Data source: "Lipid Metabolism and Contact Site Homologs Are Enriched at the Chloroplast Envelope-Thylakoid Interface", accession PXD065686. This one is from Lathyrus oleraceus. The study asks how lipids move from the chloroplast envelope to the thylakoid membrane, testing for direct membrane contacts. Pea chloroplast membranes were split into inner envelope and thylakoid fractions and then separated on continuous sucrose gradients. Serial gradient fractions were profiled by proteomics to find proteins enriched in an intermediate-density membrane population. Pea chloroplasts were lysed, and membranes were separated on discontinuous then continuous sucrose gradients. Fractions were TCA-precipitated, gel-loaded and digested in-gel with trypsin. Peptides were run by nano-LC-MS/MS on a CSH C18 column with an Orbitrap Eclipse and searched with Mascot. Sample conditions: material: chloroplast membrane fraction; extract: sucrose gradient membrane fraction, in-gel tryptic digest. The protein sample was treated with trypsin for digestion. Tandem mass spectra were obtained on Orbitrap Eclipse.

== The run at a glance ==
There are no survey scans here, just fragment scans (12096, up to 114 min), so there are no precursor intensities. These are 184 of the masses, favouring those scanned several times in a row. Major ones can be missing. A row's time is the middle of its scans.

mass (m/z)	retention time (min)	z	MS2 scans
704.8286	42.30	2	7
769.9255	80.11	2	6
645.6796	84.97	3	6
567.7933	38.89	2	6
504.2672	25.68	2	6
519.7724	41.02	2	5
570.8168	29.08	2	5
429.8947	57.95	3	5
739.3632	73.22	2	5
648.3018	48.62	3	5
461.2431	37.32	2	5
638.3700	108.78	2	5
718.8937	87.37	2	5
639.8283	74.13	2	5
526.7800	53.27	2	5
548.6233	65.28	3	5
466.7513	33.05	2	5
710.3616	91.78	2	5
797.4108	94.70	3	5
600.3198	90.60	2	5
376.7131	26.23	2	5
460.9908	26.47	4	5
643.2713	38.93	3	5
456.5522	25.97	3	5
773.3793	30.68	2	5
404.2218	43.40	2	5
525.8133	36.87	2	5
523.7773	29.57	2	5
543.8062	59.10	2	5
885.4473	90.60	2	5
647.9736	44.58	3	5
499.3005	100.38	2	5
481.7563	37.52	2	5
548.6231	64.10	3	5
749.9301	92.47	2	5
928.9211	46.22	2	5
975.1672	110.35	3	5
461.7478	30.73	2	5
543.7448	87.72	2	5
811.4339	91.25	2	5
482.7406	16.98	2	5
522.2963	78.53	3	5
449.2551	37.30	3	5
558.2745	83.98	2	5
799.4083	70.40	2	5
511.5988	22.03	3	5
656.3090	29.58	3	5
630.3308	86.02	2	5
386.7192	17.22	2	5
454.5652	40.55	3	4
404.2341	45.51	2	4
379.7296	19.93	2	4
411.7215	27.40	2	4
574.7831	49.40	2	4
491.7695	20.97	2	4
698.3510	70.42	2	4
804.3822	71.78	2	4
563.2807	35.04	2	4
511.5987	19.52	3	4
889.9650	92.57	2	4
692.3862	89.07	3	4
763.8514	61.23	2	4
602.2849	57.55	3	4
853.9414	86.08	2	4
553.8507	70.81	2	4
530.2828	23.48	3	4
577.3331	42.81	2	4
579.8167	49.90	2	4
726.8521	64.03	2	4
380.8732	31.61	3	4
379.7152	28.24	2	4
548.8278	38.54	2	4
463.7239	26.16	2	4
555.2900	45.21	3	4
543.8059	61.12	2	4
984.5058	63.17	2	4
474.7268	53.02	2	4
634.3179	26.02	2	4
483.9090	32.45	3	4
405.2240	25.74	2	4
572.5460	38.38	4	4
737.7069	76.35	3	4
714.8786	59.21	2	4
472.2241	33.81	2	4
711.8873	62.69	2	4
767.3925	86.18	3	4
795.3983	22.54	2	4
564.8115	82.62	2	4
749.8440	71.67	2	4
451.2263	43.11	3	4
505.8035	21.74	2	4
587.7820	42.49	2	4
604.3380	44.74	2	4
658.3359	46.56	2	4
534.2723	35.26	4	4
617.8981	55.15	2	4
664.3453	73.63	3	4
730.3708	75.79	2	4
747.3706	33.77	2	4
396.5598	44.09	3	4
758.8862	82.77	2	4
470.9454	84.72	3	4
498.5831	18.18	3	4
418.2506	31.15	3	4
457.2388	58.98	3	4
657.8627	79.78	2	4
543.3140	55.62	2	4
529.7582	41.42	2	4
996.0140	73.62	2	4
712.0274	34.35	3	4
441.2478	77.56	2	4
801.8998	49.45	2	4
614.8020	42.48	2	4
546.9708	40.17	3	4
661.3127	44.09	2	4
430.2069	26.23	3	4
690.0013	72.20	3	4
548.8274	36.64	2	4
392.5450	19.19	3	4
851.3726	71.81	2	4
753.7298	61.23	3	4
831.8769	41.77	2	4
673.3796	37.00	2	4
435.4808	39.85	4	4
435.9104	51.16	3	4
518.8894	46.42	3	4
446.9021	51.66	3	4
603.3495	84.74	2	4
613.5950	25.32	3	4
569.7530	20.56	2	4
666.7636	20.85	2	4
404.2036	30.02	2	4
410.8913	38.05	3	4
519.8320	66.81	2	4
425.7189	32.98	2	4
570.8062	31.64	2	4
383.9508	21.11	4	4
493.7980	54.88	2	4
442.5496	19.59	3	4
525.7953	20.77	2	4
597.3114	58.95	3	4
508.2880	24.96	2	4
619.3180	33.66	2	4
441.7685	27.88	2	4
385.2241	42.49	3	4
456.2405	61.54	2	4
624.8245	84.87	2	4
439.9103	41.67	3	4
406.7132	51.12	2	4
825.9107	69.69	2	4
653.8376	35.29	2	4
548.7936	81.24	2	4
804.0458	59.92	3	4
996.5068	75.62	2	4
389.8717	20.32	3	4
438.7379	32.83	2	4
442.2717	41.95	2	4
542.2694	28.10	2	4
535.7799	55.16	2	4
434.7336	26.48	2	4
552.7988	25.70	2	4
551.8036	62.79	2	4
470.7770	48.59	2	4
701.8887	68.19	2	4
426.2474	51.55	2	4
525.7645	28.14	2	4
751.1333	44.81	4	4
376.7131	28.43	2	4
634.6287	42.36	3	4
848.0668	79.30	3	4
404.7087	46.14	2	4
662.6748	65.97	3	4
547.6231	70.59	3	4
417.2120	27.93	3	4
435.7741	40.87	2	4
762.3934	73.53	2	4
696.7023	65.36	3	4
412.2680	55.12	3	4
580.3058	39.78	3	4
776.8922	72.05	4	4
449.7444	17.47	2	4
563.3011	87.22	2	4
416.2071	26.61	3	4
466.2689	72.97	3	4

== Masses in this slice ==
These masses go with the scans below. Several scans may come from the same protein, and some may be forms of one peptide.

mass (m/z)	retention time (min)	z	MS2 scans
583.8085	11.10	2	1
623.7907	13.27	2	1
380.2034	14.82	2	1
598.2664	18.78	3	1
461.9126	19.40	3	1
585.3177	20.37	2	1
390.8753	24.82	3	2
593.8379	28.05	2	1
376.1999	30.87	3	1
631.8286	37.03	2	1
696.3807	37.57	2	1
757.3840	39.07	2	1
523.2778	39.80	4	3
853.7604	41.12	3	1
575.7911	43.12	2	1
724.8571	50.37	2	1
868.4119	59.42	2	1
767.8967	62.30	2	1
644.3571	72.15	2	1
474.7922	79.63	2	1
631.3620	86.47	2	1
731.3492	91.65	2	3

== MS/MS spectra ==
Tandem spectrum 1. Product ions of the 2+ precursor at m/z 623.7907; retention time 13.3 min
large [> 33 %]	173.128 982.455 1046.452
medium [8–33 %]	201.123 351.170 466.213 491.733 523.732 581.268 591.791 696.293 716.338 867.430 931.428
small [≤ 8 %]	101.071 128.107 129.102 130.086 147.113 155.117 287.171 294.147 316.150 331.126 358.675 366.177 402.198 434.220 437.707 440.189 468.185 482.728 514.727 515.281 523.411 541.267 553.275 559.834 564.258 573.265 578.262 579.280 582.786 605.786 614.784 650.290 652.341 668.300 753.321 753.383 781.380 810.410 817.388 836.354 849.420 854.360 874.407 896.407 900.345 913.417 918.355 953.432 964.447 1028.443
Marked peaks: [(147.113, "y1"), (294.147, "y2"), (351.170, "y3"), (579.280, "y5"), (716.338, "y6"), (358.675, "y6++"), (817.388, "y7"), (874.407, "y8"), (437.707, "y8++"), (931.428, "y9"), (466.213, "y9++"), (1046.452, "y10"), (523.732, "y10++"), (573.265, "y11++"), (201.123, "b2"), (316.150, "b3"), (668.300, "b7"), (781.380, "b8"), (896.407, "b9"), (953.432, "b10"), (129.102, "y1-H2O"), (130.086, "y1-NH3"), (287.171, "y3-CH4SO"), (402.198, "y4-CH4SO"), (515.281, "y5-CH4SO"), (652.341, "y6-CH4SO"), (810.410, "y8-CH4SO"), (867.430, "y9-CH4SO"), (913.417, "y9-H2O"), (434.220, "y9-CH4SO++"), (982.455, "y10-CH4SO"), (1028.443, "y10-H2O"), (491.733, "y10-CH4SO++"), (514.727, "y10-H2O++"), (541.267, "y11-CH4SO++"), (564.258, "y11-H2O++"), (650.290, "b7-H2O"), (173.128, "a2"), (753.383, "a8"), (591.791, "parent-CH4SO++"), (614.784, "parent-H2O++"), (331.126, "int. DGGT"), (366.177, "int. HID")]
Peptide candidates:
  TVDGGTHIDGM(ox)K [99%]
From: DNA gyrase subunit B (KIW84_032669, A0A9D4XYK5)

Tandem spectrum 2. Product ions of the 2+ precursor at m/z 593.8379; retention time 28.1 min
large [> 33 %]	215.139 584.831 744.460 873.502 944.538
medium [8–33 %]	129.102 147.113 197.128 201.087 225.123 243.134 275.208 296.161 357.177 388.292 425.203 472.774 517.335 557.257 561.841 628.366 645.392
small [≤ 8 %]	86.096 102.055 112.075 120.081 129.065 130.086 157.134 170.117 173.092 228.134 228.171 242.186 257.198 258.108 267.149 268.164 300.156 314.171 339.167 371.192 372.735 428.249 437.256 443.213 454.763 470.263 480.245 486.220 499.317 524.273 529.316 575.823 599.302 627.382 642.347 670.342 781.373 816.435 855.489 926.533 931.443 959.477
Marked peaks: [(147.113, "y1"), (275.208, "y2"), (388.292, "y3"), (517.335, "y4"), (645.392, "y5"), (744.460, "y6"), (372.735, "y6++"), (873.502, "y7"), (437.256, "y7++"), (944.538, "y8"), (472.774, "y8++"), (529.316, "y9++"), (243.134, "b2"), (314.171, "b3"), (443.213, "b4"), (670.342, "b6"), (129.102, "y1-H2O"), (130.086, "y1-NH3"), (257.198, "y2-H2O"), (627.382, "y5-H2O"), (628.366, "y5-NH3"), (855.489, "y7-H2O"), (428.249, "y7-H2O++"), (926.533, "y8-H2O"), (225.123, "b2-H2O"), (296.161, "b3-H2O"), (425.203, "b4-H2O"), (524.273, "b5-H2O"), (781.373, "b7-H2O"), (102.055, "a1"), (215.139, "a2"), (642.347, "a6"), (584.831, "parent-H2O++"), (173.092, "int. AE-CO"), (201.087, "int. AE"), (228.134, "int. VQ"), (242.186, "int. LK"), (258.108, "int. QE"), (300.156, "int. AEV"), (339.167, "int. EVQ-H2O"), (357.177, "int. EVQ"), (371.192, "int. QEL"), (470.263, "int. VQEL"), (486.220, "int. EVQE"), (86.096, "immonium L/I")]
Peptide candidates:
  EIAEVQELKK [99%]
From: ATP synthase subunit d, mitochondrial (KIW84_065019, A0A9D4WDD3)

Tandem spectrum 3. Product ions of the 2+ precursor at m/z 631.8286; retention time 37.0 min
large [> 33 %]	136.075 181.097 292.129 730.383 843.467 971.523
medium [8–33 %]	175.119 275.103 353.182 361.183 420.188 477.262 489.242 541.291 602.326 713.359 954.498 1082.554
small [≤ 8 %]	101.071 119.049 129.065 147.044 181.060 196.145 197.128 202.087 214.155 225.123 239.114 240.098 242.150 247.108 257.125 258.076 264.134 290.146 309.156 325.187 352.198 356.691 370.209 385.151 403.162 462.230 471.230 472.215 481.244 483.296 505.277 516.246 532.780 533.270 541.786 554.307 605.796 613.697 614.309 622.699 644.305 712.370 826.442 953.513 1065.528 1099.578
Marked peaks: [(175.119, "y1"), (290.146, "y2"), (361.183, "y3"), (489.242, "y4"), (602.326, "y5"), (730.383, "y6"), (843.467, "y7"), (971.523, "y8"), (1099.578, "y9"), (292.129, "b2"), (420.188, "b3"), (533.270, "b4"), (471.230, "y4-H2O"), (472.215, "y4-NH3"), (712.370, "y6-H2O"), (713.359, "y6-NH3"), (356.691, "y6-H2O++"), (826.442, "y7-NH3"), (953.513, "y8-H2O"), (954.498, "y8-NH3"), (477.262, "y8-H2O++"), (1082.554, "y9-NH3"), (541.291, "y9-H2O++"), (541.786, "y9-NH3++"), (275.103, "b2-NH3"), (403.162, "b3-NH3"), (516.246, "b4-NH3"), (644.305, "b5-NH3"), (264.134, "a2"), (505.277, "a4"), (214.155, "int. QI-CO"), (242.150, "int. QI"), (257.125, "int. QQ"), (370.209, "int. QQI"), (483.296, "int. QIQL"), (101.071, "immonium Q"), (136.075, "immonium Y")]
Peptide candidates:
  YQQIQLQADR [99%]
From: UDP-N-acetylmuramoyl-L-alanyl-D-glutamate--2,6-diaminopimelate ligase MurE homolog, chloroplastic (KIW84_070875, A0A9D4ZSV2)

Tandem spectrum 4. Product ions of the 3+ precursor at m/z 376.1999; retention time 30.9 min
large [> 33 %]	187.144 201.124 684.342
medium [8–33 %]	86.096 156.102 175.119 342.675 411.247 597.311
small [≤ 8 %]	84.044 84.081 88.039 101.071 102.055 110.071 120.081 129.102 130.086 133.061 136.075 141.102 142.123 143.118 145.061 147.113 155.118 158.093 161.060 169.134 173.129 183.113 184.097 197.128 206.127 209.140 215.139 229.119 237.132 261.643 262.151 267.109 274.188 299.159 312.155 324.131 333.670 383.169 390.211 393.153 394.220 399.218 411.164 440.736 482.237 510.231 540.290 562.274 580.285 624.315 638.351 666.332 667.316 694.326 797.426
Marked peaks: [(175.119, "y1"), (274.188, "y2"), (411.247, "y3"), (206.127, "y3++"), (540.290, "y4"), (597.311, "y5"), (299.159, "y5++"), (684.342, "y6"), (342.675, "y6++"), (797.426, "y7"), (399.218, "y7++"), (229.119, "b2"), (158.093, "y1-NH3"), (394.220, "y3-NH3"), (261.643, "y4-H2O++"), (580.285, "y5-NH3"), (666.332, "y6-H2O"), (667.316, "y6-NH3"), (333.670, "y6-H2O++"), (390.211, "y7-H2O++"), (440.736, "y8-H2O++"), (312.155, "b3-H2O"), (88.039, "a1"), (201.124, "a2"), (145.061, "int. SG"), (187.144, "int. IT-CO"), (197.128, "int. IT-H2O"), (215.139, "int. IT"), (267.109, "int. EH"), (324.131, "int. GEH"), (411.164, "int. SGEH"), (84.044, "immonium E-H2O"), (86.096, "immonium L/I"), (102.055, "immonium E"), (110.071, "immonium H")]
Peptide candidates:
  DITLSGEHVR [99%]
From: DNA gyrase subunit B (KIW84_032669, A0A9D4XYK5)

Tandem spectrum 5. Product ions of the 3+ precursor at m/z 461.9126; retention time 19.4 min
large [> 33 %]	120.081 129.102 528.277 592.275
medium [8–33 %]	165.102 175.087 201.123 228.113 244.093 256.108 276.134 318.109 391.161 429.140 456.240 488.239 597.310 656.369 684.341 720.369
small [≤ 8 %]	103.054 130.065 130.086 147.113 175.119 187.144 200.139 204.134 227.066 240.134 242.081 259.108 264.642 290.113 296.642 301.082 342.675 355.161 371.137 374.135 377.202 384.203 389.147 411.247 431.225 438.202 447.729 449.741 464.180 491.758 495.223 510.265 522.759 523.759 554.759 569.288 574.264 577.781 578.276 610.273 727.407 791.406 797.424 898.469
Relative to scan 4, this peptide measures about 257.14 Da heavier. Recurring here: scan 4's y1, y3, y5, y6, y6++ and y7.
Marked peaks: [(175.119, "y1"), (411.247, "y3"), (597.310, "y5"), (684.341, "y6"), (342.675, "y6++"), (797.424, "y7"), (898.469, "y8"), (449.741, "y8++"), (240.134, "b2-H2O"), (355.161, "b3-H2O"), (569.288, "b5-H2O"), (456.240, "parent-NH3+++")]
Peptide candidates:
  EKDITLSGEHVR [99%]
From: DNA gyrase subunit B (KIW84_032669, A0A9D4XYK5)

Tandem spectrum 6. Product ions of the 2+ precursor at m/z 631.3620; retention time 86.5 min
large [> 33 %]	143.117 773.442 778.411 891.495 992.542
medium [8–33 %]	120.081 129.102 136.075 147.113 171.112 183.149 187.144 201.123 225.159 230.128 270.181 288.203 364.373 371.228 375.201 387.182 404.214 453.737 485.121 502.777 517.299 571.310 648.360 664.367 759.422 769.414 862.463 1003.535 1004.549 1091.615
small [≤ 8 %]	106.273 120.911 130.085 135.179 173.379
Marked peaks: [(147.113, "y1"), (404.214, "y3"), (517.299, "y4"), (664.367, "y5"), (778.411, "y6"), (891.495, "y7"), (992.542, "y8"), (1091.615, "y9"), (171.112, "b2"), (270.181, "b3"), (371.228, "b4"), (129.102, "y1-H2O"), (130.085, "y1-NH3"), (387.182, "y3-NH3"), (143.117, "a2"), (201.123, "int. VT"), (375.201, "int. LNF"), (120.081, "immonium F")]
Peptide candidates:
  GLVTLNFLQEK [99%]
From: Canalicular multispecific organic anion transporter 1 (KIW84_013641, A0A9D5GY39)

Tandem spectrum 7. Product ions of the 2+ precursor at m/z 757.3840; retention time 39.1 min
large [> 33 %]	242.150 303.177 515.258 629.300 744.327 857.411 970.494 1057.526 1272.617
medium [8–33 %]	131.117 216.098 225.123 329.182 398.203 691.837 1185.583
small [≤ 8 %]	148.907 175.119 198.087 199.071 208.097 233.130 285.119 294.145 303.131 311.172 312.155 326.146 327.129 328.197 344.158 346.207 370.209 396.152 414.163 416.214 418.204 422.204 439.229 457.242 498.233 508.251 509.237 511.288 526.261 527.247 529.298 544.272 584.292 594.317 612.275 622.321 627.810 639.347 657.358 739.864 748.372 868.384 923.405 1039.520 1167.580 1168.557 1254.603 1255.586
Marked peaks: [(175.119, "y1"), (303.177, "y2"), (418.204, "y3"), (515.258, "y4"), (629.300, "y5"), (744.327, "y6"), (857.411, "y7"), (970.494, "y8"), (1057.526, "y9"), (1185.583, "y10"), (1272.617, "y11"), (242.150, "b2"), (329.182, "b3"), (457.242, "b4"), (544.272, "b5"), (657.358, "b6"), (498.233, "y4-NH3"), (612.275, "y5-NH3"), (1039.520, "y9-H2O"), (1167.580, "y10-H2O"), (1168.557, "y10-NH3"), (584.292, "y10-H2O++"), (1254.603, "y11-H2O"), (1255.586, "y11-NH3"), (627.810, "y11-H2O++"), (691.837, "y12-H2O++"), (225.123, "b2-NH3"), (311.172, "b3-H2O"), (312.155, "b3-NH3"), (439.229, "b4-H2O"), (526.261, "b5-H2O"), (527.247, "b5-NH3"), (639.347, "b6-H2O"), (748.372, "parent-H2O++"), (198.087, "int. QS-H2O"), (216.098, "int. QS"), (285.119, "int. SQS-H2O"), (303.131, "int. SQS"), (326.146, "int. QSQ-H2O"), (327.129, "int. DNP"), (344.158, "int. QSQ"), (416.214, "int. SQSI")]
Peptide candidates:
  LQSQSIIDNPDQR [99%]
From: Canalicular multispecific organic anion transporter 1 (KIW84_013641, A0A9D5GY39)

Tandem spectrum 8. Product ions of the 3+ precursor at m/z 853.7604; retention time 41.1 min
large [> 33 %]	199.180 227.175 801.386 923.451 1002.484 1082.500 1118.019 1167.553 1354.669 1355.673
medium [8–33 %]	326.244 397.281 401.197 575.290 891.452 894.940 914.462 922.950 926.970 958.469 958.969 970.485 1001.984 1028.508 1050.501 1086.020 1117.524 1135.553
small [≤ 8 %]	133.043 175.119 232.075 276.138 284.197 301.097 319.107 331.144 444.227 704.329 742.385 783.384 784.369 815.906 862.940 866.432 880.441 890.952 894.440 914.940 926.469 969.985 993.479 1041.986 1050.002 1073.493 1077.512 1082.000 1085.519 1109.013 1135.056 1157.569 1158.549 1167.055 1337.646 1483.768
Marked peaks: [(175.119, "y1"), (575.290, "y5"), (704.329, "y6"), (801.386, "y7"), (401.197, "y7++"), (914.462, "y8"), (1028.508, "y9"), (1354.669, "y12"), (894.440, "y16++"), (922.950, "y17++"), (958.469, "y18++"), (1001.984, "y19++"), (1082.000, "y20++"), (1117.524, "y21++"), (1167.055, "y22++"), (227.175, "b2"), (326.244, "b3"), (397.281, "b4"), (1077.512, "b11"), (1337.646, "y12-NH3"), (890.952, "y17-CH4SO++"), (926.469, "y18-CH4SO++"), (969.985, "y19-CH4SO++"), (993.479, "y19-NH3++"), (1050.002, "y20-CH4SO++"), (1073.493, "y20-NH3++"), (1085.519, "y21-CH4SO++"), (1109.013, "y21-NH3++"), (1135.056, "y22-CH4SO++"), (1158.549, "y22-NH3++"), (199.180, "a2"), (232.075, "int. AC(cam)"), (276.138, "int. M(ox)K"), (284.197, "int. IVA"), (301.097, "int. AC(cam)S-H2O"), (319.107, "int. AC(cam)S"), (331.144, "int. VAC(cam)"), (444.227, "int. IVAC(cam)"), (133.043, "immonium C(cam)"), (894.940, "y16++ 13C"), (1355.673, "y12 13C")]
Peptide candidates:
  IIVAC(cam)SAGGTM(ox)KPTQNLPEGQQSR [99%]
From: Rhodanese domain-containing protein (KIW84_052314, A0A9D4WPK6)

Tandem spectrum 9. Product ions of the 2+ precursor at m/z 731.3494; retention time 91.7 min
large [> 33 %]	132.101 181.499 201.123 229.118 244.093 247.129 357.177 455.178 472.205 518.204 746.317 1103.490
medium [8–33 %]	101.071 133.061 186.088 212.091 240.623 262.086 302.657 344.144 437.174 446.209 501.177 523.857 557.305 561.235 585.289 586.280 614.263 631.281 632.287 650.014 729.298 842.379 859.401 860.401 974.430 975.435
Marked peaks: [(132.101, "y1"), (247.129, "y2"), (186.088, "b2"), (518.204, "b5"), (631.281, "b6"), (746.317, "b7"), (859.401, "b8"), (974.430, "b9"), (229.118, "y2-H2O"), (585.289, "y5-H2O"), (586.280, "y5-NH3"), (501.177, "b5-NH3"), (614.263, "b6-NH3"), (729.298, "b7-NH3"), (842.379, "b8-NH3"), (244.093, "int. DQ"), (262.086, "int. NM(ox)"), (344.144, "int. DID"), (357.177, "int. IDQ"), (446.209, "int. ANM(ox)I"), (472.205, "int. DIDQ"), (101.071, "immonium Q"), (975.435, "b9 13C")]
Peptide candidates:
  NAANM(ox)IDIDQLDI [99%]
From: DNA gyrase subunit B (KIW84_032669, A0A9D4XYK5)

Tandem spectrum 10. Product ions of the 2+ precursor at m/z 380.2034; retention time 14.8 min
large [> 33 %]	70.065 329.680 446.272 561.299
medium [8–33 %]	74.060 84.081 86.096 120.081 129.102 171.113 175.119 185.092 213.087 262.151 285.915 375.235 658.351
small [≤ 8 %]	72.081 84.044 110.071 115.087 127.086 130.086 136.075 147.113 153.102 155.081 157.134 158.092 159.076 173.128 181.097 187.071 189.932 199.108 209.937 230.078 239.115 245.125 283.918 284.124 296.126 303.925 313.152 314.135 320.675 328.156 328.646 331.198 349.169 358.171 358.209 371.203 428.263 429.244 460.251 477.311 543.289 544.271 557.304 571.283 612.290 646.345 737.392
Marked peaks: [(175.119, "y1"), (262.151, "y2"), (375.235, "y3"), (446.272, "y4"), (561.299, "y5"), (658.351, "y6"), (329.680, "y6++"), (199.108, "b2"), (314.135, "b3"), (158.092, "y1-NH3"), (245.125, "y2-NH3"), (358.209, "y3-NH3"), (428.263, "y4-H2O"), (429.244, "y4-NH3"), (543.289, "y5-H2O"), (544.271, "y5-NH3"), (320.675, "y6-H2O++"), (181.097, "b2-H2O"), (296.126, "b3-H2O"), (74.060, "a1"), (171.113, "a2"), (159.076, "int. DA-CO"), (185.092, "int. PD-CO"), (187.071, "int. DA"), (213.087, "int. PD"), (284.124, "int. PDA"), (70.065, "immonium P"), (86.096, "immonium L/I")]
Peptide candidates:
  TPDALSR [99%]
From: UDP-N-acetylmuramoyl-L-alanyl-D-glutamate--2,6-diaminopimelate ligase MurE homolog, chloroplastic (KIW84_070875, A0A9D4ZSV2)

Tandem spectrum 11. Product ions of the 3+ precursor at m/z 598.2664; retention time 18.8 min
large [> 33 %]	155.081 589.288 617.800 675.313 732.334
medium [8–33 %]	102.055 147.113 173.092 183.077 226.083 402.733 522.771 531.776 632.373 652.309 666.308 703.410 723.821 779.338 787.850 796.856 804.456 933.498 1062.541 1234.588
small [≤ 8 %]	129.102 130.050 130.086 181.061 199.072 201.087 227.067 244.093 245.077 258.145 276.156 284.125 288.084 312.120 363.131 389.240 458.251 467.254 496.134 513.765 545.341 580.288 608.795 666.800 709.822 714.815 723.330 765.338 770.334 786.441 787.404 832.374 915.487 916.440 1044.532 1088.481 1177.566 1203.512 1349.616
Marked peaks: no ion series assigned
Peptide candidates: no confident match

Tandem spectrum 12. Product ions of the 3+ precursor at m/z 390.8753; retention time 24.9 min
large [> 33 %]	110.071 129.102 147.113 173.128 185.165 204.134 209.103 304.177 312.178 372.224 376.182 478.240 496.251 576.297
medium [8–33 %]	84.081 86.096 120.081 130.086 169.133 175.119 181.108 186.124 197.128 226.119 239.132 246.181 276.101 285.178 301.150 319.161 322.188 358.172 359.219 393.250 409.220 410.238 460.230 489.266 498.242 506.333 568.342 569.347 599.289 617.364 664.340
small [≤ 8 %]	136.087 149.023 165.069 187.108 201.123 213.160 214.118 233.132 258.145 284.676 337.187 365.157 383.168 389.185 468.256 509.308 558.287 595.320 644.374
Marked peaks: [(147.113, "y1"), (204.134, "y2"), (319.161, "y3"), (376.182, "y4"), (489.266, "y5"), (576.297, "y6"), (209.103, "b2"), (322.188, "b3"), (409.220, "b4"), (496.251, "b5"), (595.320, "b6"), (129.102, "y1-H2O"), (130.086, "y1-NH3"), (186.124, "y2-H2O"), (187.108, "y2-NH3"), (301.150, "y3-H2O"), (358.172, "y4-H2O"), (558.287, "y6-H2O"), (304.177, "b3-H2O"), (478.240, "b5-H2O"), (664.340, "b7-H2O"), (181.108, "a2"), (468.256, "a5"), (173.128, "int. LS-CO"), (201.123, "int. LS"), (258.145, "int. SIG"), (84.081, "immonium K-NH3"), (86.096, "immonium L/I"), (110.071, "immonium H")]
Peptide candidates:
  HALSSVSIGN(deam)GK [99%]
From: PsbP C-terminal domain-containing protein (KIW84_035609, A0A9D4Y203)

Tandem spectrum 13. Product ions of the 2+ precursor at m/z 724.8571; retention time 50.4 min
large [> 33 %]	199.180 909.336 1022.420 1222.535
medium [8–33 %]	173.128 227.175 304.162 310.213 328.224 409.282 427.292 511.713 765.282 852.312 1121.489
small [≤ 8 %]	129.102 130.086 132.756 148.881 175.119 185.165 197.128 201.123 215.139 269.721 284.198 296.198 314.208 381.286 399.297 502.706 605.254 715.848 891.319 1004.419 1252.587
Marked peaks: [(175.119, "y1"), (304.162, "y2"), (605.254, "y5"), (765.282, "y6"), (852.312, "y7"), (909.336, "y8"), (1022.420, "y9"), (511.713, "y9++"), (1121.489, "y10"), (1222.535, "y11"), (227.175, "b2"), (328.224, "b3"), (427.292, "b4"), (891.319, "y8-H2O"), (1004.419, "y9-H2O"), (502.706, "y9-H2O++"), (310.213, "b3-H2O"), (409.282, "b4-H2O"), (199.180, "a2"), (399.297, "a4"), (715.848, "parent-H2O++"), (173.128, "int. TV-CO"), (197.128, "int. IT-H2O"), (201.123, "int. TV"), (215.139, "int. IT"), (296.198, "int. ITV-H2O"), (314.208, "int. ITV")]
Peptide candidates:
  IITVIGSC(cam)GEDER [99%]
From: UDP-N-acetylmuramoyl-L-alanyl-D-glutamate--2,6-diaminopimelate ligase MurE homolog, chloroplastic (KIW84_070875, A0A9D4ZSV2)

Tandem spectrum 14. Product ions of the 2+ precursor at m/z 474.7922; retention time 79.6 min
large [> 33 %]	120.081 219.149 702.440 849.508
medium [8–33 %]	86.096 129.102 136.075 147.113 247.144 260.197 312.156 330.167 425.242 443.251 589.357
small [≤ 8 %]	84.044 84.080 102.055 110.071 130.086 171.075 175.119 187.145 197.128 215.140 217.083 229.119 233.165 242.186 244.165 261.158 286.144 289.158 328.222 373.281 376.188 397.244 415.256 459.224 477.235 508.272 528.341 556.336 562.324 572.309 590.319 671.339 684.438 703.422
Marked peaks: [(147.113, "y1"), (260.197, "y2"), (373.281, "y3"), (589.357, "y5"), (702.440, "y6"), (849.508, "y7"), (247.144, "b2"), (129.102, "y1-H2O"), (130.086, "y1-NH3"), (242.186, "y2-H2O"), (219.149, "a2"), (187.145, "int. TL-CO"), (197.128, "int. TL-H2O"), (215.140, "int. TL"), (217.083, "int. DT"), (229.119, "int. LD"), (233.165, "int. FL-CO"), (261.158, "int. FL"), (312.156, "int. LDT-H2O"), (328.222, "int. TLI"), (330.167, "int. LDT"), (376.188, "int. FLD"), (443.251, "int. LDTL"), (477.235, "int. FLDT"), (84.080, "immonium K-NH3"), (86.096, "immonium L/I"), (120.081, "immonium F")]
Peptide candidates:
  VFLDTLIK [99%]
From: DUF1995 domain-containing protein (KIW84_064050, A0A9D5A7L0)

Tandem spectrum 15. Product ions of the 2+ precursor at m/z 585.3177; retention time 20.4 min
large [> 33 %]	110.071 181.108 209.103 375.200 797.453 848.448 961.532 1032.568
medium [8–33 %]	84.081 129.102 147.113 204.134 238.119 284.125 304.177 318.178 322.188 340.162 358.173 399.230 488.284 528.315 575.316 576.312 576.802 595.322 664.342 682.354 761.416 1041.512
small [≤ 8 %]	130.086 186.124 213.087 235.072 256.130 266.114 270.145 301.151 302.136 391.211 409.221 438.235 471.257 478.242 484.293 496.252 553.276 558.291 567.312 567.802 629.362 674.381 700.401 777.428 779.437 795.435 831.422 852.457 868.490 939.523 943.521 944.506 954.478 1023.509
Compared with scan 12, this peptide measures about 0.98 Da lighter. Shared peaks include that scan's b2, b3, b4, b5, b6, y1 and y2. Shifted by that mass: scan 12's y3 to 318.178, y4 to 375.200, y5 to 488.284, y6 to 575.316.
Marked peaks: [(147.113, "y1"), (204.134, "y2"), (318.178, "y3"), (375.200, "y4"), (488.284, "y5"), (575.316, "y6"), (674.381, "y7"), (761.416, "y8"), (848.448, "y9"), (961.532, "y10"), (1032.568, "y11"), (209.103, "b2"), (322.188, "b3"), (409.221, "b4"), (496.252, "b5"), (595.322, "b6"), (682.354, "b7"), (795.435, "b8"), (852.457, "b9"), (129.102, "y1-H2O"), (130.086, "y1-NH3"), (186.124, "y2-H2O"), (301.151, "y3-NH3"), (358.173, "y4-NH3"), (471.257, "y5-NH3"), (558.291, "y6-NH3"), (831.422, "y9-NH3"), (943.521, "y10-H2O"), (944.506, "y10-NH3"), (304.177, "b3-H2O"), (391.211, "b4-H2O"), (478.242, "b5-H2O"), (664.342, "b7-H2O"), (777.428, "b8-H2O"), (181.108, "a2"), (576.312, "parent-H2O++"), (576.802, "parent-NH3++"), (84.081, "immonium K-NH3"), (110.071, "immonium H")]
Peptide candidates:
  HALSSVSIGNGK [99%]
From: PsbP C-terminal domain-containing protein (KIW84_035609, A0A9D4Y203)

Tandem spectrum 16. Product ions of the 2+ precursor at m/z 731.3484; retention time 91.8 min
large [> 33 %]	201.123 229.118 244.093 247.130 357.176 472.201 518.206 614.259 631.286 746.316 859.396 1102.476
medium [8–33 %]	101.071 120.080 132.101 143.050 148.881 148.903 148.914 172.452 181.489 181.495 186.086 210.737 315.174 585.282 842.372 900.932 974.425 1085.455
The same precursor as scan 9 and at about the same time. Shared peaks include that scan's b2, b5, b6, b7, b8, b9, y1 and y2.
Marked peaks: [(132.101, "y1"), (247.130, "y2"), (186.086, "b2"), (518.206, "b5"), (631.286, "b6"), (746.316, "b7"), (859.396, "b8"), (974.425, "b9"), (1102.476, "b10"), (229.118, "y2-H2O"), (585.282, "y5-H2O"), (614.259, "b6-NH3"), (842.372, "b8-NH3"), (1085.455, "b10-NH3"), (244.093, "int. DQ"), (357.176, "int. IDQ"), (472.201, "int. DIDQ"), (101.071, "immonium Q")]
Peptide candidates:
  NAANM(ox)IDIDQLDI [99%]
From: DNA gyrase subunit B (KIW84_032669, A0A9D4XYK5)

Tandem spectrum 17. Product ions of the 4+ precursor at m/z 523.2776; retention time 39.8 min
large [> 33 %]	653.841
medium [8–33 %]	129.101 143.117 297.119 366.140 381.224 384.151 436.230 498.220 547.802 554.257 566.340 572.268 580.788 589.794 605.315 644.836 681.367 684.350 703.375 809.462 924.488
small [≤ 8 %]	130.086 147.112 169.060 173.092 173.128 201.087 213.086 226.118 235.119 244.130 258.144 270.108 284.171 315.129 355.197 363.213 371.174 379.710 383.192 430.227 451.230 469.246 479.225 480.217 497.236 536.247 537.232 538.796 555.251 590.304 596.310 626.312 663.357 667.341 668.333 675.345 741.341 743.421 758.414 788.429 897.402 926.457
Marked peaks: no ion series assigned
Peptide candidates: no peptide assigned

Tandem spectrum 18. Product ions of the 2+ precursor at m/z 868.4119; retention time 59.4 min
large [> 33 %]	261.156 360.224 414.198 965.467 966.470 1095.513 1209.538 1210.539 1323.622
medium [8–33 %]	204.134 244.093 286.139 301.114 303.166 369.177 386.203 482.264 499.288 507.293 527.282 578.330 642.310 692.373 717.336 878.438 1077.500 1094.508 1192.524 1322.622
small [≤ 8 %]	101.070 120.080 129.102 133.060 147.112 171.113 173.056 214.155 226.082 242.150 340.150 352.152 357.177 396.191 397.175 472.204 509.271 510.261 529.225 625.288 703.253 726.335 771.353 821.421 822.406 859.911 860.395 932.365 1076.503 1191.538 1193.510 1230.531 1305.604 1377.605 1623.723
Marked peaks: [(147.112, "y1"), (204.134, "y2"), (261.156, "y3"), (360.224, "y4"), (507.293, "y5"), (578.330, "y6"), (692.373, "y7"), (821.421, "y8"), (878.438, "y9"), (965.467, "y10"), (1094.508, "y11"), (1209.538, "y12"), (1322.622, "y13"), (171.113, "b2"), (286.139, "b3"), (414.198, "b4"), (527.282, "b5"), (642.310, "b6"), (771.353, "b7"), (129.102, "y1-H2O"), (1076.503, "y11-H2O"), (1191.538, "y12-H2O"), (1305.604, "y13-NH3"), (717.336, "y14-NH3++"), (396.191, "b4-H2O"), (397.175, "b4-NH3"), (509.271, "b5-H2O"), (510.261, "b5-NH3"), (625.288, "b6-NH3"), (386.203, "a4"), (499.288, "a5"), (173.056, "int. GD"), (214.155, "int. QL-CO"), (242.150, "int. QL"), (244.093, "int. DQ"), (301.114, "int. GDQ"), (357.177, "int. DQL"), (472.204, "int. DQLD"), (101.070, "immonium Q"), (120.080, "immonium F")]
Peptide candidates:
  IGDQLDESGENAFVGGK [99%]
From: DUF3119 family protein (KIW84_041343, A0A9D4X9G4)

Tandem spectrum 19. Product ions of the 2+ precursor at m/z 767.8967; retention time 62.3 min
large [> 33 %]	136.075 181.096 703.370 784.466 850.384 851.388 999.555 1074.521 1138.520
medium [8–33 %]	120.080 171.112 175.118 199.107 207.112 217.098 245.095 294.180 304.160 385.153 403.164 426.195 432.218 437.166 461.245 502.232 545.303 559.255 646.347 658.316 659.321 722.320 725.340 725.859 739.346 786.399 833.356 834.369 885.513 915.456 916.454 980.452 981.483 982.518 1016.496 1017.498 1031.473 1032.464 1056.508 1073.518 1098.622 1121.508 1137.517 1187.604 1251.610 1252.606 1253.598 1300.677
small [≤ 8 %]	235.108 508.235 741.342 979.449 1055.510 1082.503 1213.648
Marked peaks: [(175.118, "y1"), (461.245, "y4"), (784.466, "y7"), (885.513, "y8"), (999.555, "y9"), (1098.622, "y10"), (1213.648, "y11"), (1300.677, "y12"), (235.108, "b2"), (437.166, "b4"), (217.098, "b2-H2O"), (207.112, "a2"), (120.080, "immonium F")]
Peptide candidates:
  FSSDVNTPLINTAR [99%]
From: Canalicular multispecific organic anion transporter 1 (KIW84_013641, A0A9D5GY39)

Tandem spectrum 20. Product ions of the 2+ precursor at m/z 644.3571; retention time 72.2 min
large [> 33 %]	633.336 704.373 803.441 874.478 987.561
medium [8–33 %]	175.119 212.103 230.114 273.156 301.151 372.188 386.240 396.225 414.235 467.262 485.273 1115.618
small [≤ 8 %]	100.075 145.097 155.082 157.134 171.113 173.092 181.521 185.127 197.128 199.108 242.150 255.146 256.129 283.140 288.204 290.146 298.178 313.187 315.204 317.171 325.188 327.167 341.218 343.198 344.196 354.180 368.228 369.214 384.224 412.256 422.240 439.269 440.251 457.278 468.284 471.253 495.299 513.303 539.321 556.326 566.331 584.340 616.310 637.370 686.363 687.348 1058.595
Marked peaks: [(175.119, "y1"), (290.146, "y2"), (633.336, "y5"), (704.373, "y6"), (803.441, "y7"), (874.478, "y8"), (987.561, "y9"), (1058.595, "y10"), (1115.618, "y11"), (173.092, "b2"), (230.114, "b3"), (301.151, "b4"), (414.235, "b5"), (485.273, "b6"), (584.340, "b7"), (372.188, "y3-NH3"), (616.310, "y5-NH3"), (686.363, "y6-H2O"), (687.348, "y6-NH3"), (155.082, "b2-H2O"), (212.103, "b3-H2O"), (283.140, "b4-H2O"), (396.225, "b5-H2O"), (467.262, "b6-H2O"), (566.331, "b7-H2O"), (637.370, "b8-H2O"), (145.097, "a2"), (273.156, "a4"), (386.240, "a5"), (457.278, "a6"), (157.134, "int. AL-CO"), (171.113, "int. AV"), (185.127, "int. AL"), (242.150, "int. GAL"), (313.187, "int. GALA"), (343.198, "int. TGAL"), (344.196, "int. PFV")]
Peptide candidates:
  ATGALAVAPFVDR [99%]
From: Gag-Pol polyprotein/retrotransposon (KIW84_056252, A0A9D4X0Q8)

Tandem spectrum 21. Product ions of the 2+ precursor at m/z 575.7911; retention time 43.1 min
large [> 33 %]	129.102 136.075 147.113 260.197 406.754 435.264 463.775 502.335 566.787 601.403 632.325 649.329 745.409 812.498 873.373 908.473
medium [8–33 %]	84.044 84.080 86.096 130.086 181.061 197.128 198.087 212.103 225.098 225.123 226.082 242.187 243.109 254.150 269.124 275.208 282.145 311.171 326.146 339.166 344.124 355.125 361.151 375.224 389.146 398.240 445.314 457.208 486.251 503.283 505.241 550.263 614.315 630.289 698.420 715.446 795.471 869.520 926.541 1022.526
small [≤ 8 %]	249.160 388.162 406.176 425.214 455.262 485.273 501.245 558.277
Marked peaks: [(147.113, "y1"), (260.197, "y2"), (375.224, "y3"), (503.283, "y4"), (632.325, "y5"), (745.409, "y6"), (908.473, "y7"), (243.109, "b2"), (406.176, "b3"), (129.102, "y1-H2O"), (130.086, "y1-NH3"), (242.187, "y2-H2O"), (485.273, "y4-H2O"), (486.251, "y4-NH3"), (614.315, "y5-H2O"), (225.098, "b2-H2O"), (226.082, "b2-NH3"), (388.162, "b3-H2O"), (389.146, "b3-NH3"), (501.245, "b4-H2O"), (630.289, "b5-H2O"), (873.373, "b7-H2O"), (566.787, "parent-H2O++"), (84.044, "immonium E-H2O"), (84.080, "immonium K-NH3"), (86.096, "immonium L/I"), (136.075, "immonium Y")]
Peptide candidates:
  QNYLEQDLK [99%]
From: Photosynthetic NDH subunit of lumenal location 2 (KIW84_023471, A0A9D4YFL2)

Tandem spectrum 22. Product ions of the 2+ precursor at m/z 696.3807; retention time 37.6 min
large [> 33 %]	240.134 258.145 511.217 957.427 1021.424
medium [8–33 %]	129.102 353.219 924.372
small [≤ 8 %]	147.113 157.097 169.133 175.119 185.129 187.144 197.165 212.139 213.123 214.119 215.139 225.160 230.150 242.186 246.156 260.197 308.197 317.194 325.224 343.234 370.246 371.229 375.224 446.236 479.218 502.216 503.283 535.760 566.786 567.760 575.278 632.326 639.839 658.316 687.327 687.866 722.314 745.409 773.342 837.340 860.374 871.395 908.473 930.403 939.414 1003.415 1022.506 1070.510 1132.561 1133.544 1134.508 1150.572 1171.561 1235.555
Relative to scan 21, the neutral mass is about 241.18 Da heavier. Shared peaks include that scan's y1, y2, y3, y4, y5, y6 and y7.
Marked peaks: [(147.113, "y1"), (260.197, "y2"), (375.224, "y3"), (503.283, "y4"), (632.326, "y5"), (745.409, "y6"), (908.473, "y7"), (1022.506, "y8"), (1150.572, "y9"), (639.839, "y10++"), (242.186, "b2"), (370.246, "b3"), (1132.561, "b9"), (566.786, "b9++"), (129.102, "y1-H2O"), (1133.544, "y9-NH3"), (225.160, "b2-NH3"), (353.219, "b3-NH3"), (687.866, "parent-NH3++")]
Peptide candidates:
  LKQNYLEQDLK [90%]
From: Photosynthetic NDH subunit of lumenal location 2 (KIW84_023471, A0A9D4YFL2)
Probable second peptide in the scan: GVTLPSDM(ox)EEAAR/2 at m/z 696.33, with b2 157.097, y1 175.119, y2 246.156, b3 258.145, y3 317.194, b4 371.229, y4 446.236, y5 575.278, y6 722.314, y7 837.340, y8 924.372, y9 1021.424, y10 1134.508, y11 1235.555

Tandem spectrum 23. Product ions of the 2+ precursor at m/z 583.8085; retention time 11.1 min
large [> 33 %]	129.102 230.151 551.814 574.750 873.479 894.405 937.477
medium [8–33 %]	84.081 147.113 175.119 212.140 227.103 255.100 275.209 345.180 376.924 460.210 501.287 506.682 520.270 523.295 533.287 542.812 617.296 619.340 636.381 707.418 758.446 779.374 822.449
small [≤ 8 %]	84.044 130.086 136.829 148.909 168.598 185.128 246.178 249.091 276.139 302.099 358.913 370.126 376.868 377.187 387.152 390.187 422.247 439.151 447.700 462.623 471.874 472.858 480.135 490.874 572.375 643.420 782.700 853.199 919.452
Marked peaks: [(147.113, "y1"), (275.209, "y2"), (422.247, "y3"), (523.295, "y4"), (636.381, "y5"), (707.418, "y6"), (822.449, "y7"), (937.477, "y8"), (533.287, "y9++"), (230.151, "b2"), (345.180, "b3"), (460.210, "b4"), (129.102, "y1-H2O"), (130.086, "y1-NH3"), (643.420, "y6-CH4SO"), (758.446, "y7-CH4SO"), (873.479, "y8-CH4SO"), (919.452, "y8-H2O"), (501.287, "y9-CH4SO++"), (212.140, "b2-H2O"), (551.814, "parent-CH4SO++"), (302.099, "int. DDA"), (377.187, "int. TM(ox)K"), (84.081, "immonium K-NH3")]
Peptide candidates:
  TKDDAITM(ox)KK [99%]
From: Uncharacterized protein (KIW84_012798, A0A9D5BIE5)

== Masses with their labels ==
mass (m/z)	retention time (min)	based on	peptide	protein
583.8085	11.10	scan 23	TKDDAITM(ox)KK	Uncharacterized protein (A0A9D5BIE5)
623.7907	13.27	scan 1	TVDGGTHIDGM(ox)K	DNA gyrase subunit B (A0A9D4XYK5)
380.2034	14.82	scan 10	TPDALSR	UDP-N-acetylmuramoyl-L-alanyl-D-glutamate--2,6-diaminopimelate ligase MurE homolog, chloroplastic (A0A9D4ZSV2)
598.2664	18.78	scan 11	unknown	-
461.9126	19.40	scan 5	EKDITLSGEHVR	DNA gyrase subunit B (A0A9D4XYK5)
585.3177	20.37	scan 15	HALSSVSIGNGK	PsbP C-terminal domain-containing protein (A0A9D4Y203)
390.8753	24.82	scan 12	HALSSVSIGN(deam)GK	PsbP C-terminal domain-containing protein (A0A9D4Y203)
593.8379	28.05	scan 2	EIAEVQELKK	ATP synthase subunit d, mitochondrial (A0A9D4WDD3)
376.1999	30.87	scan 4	DITLSGEHVR	DNA gyrase subunit B (A0A9D4XYK5)
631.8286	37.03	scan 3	YQQIQLQADR	UDP-N-acetylmuramoyl-L-alanyl-D-glutamate--2,6-diaminopimelate ligase MurE homolog, chloroplastic (A0A9D4ZSV2)
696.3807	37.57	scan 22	LKQNYLEQDLK	Photosynthetic NDH subunit of lumenal location 2 (A0A9D4YFL2)
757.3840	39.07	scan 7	LQSQSIIDNPDQR	Canalicular multispecific organic anion transporter 1 (A0A9D5GY39)
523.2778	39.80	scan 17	unknown	-
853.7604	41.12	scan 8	IIVAC(cam)SAGGTM(ox)KPTQNLPEGQQSR	Rhodanese domain-containing protein (A0A9D4WPK6)
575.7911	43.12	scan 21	QNYLEQDLK	Photosynthetic NDH subunit of lumenal location 2 (A0A9D4YFL2)
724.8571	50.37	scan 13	IITVIGSC(cam)GEDER	UDP-N-acetylmuramoyl-L-alanyl-D-glutamate--2,6-diaminopimelate ligase MurE homolog, chloroplastic (A0A9D4ZSV2)
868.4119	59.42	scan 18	IGDQLDESGENAFVGGK	DUF3119 family protein (A0A9D4X9G4)
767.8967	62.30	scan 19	FSSDVNTPLINTAR	Canalicular multispecific organic anion transporter 1 (A0A9D5GY39)
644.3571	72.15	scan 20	ATGALAVAPFVDR	Gag-Pol polyprotein/retrotransposon (A0A9D4X0Q8)
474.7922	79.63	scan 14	VFLDTLIK	DUF1995 domain-containing protein (A0A9D5A7L0)
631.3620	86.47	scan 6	GLVTLNFLQEK	Canalicular multispecific organic anion transporter 1 (A0A9D5GY39)
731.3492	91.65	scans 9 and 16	NAANM(ox)IDIDQLDI	DNA gyrase subunit B (A0A9D4XYK5)

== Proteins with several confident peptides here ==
- Scans 1, 4, 5, 9 and 16: 4 peptides of DNA gyrase subunit B (KIW84_032669, A0A9D4XYK5). These scans cover residues 371-382, 401-412 and 721-733 of its 733 residues.
- Scans 3, 10 and 13: 3 peptides of UDP-N-acetylmuramoyl-L-alanyl-D-glutamate--2,6-diaminopimelate ligase MurE homolog, chloroplastic (KIW84_070875, A0A9D4ZSV2). These scans cover residues 77-86, 583-589 and 602-614 of its 756 residues.
- Scans 6, 7 and 19: 3 peptides of Canalicular multispecific organic anion transporter 1 (KIW84_013641, A0A9D5GY39). These scans cover residues 220-232, 293-303 and 543-556 of its 753 residues.
- Scans 21 and 22: 2 peptides of Photosynthetic NDH subunit of lumenal location 2 (KIW84_023471, A0A9D4YFL2). These scans cover residues 141-151 of its 210 residues.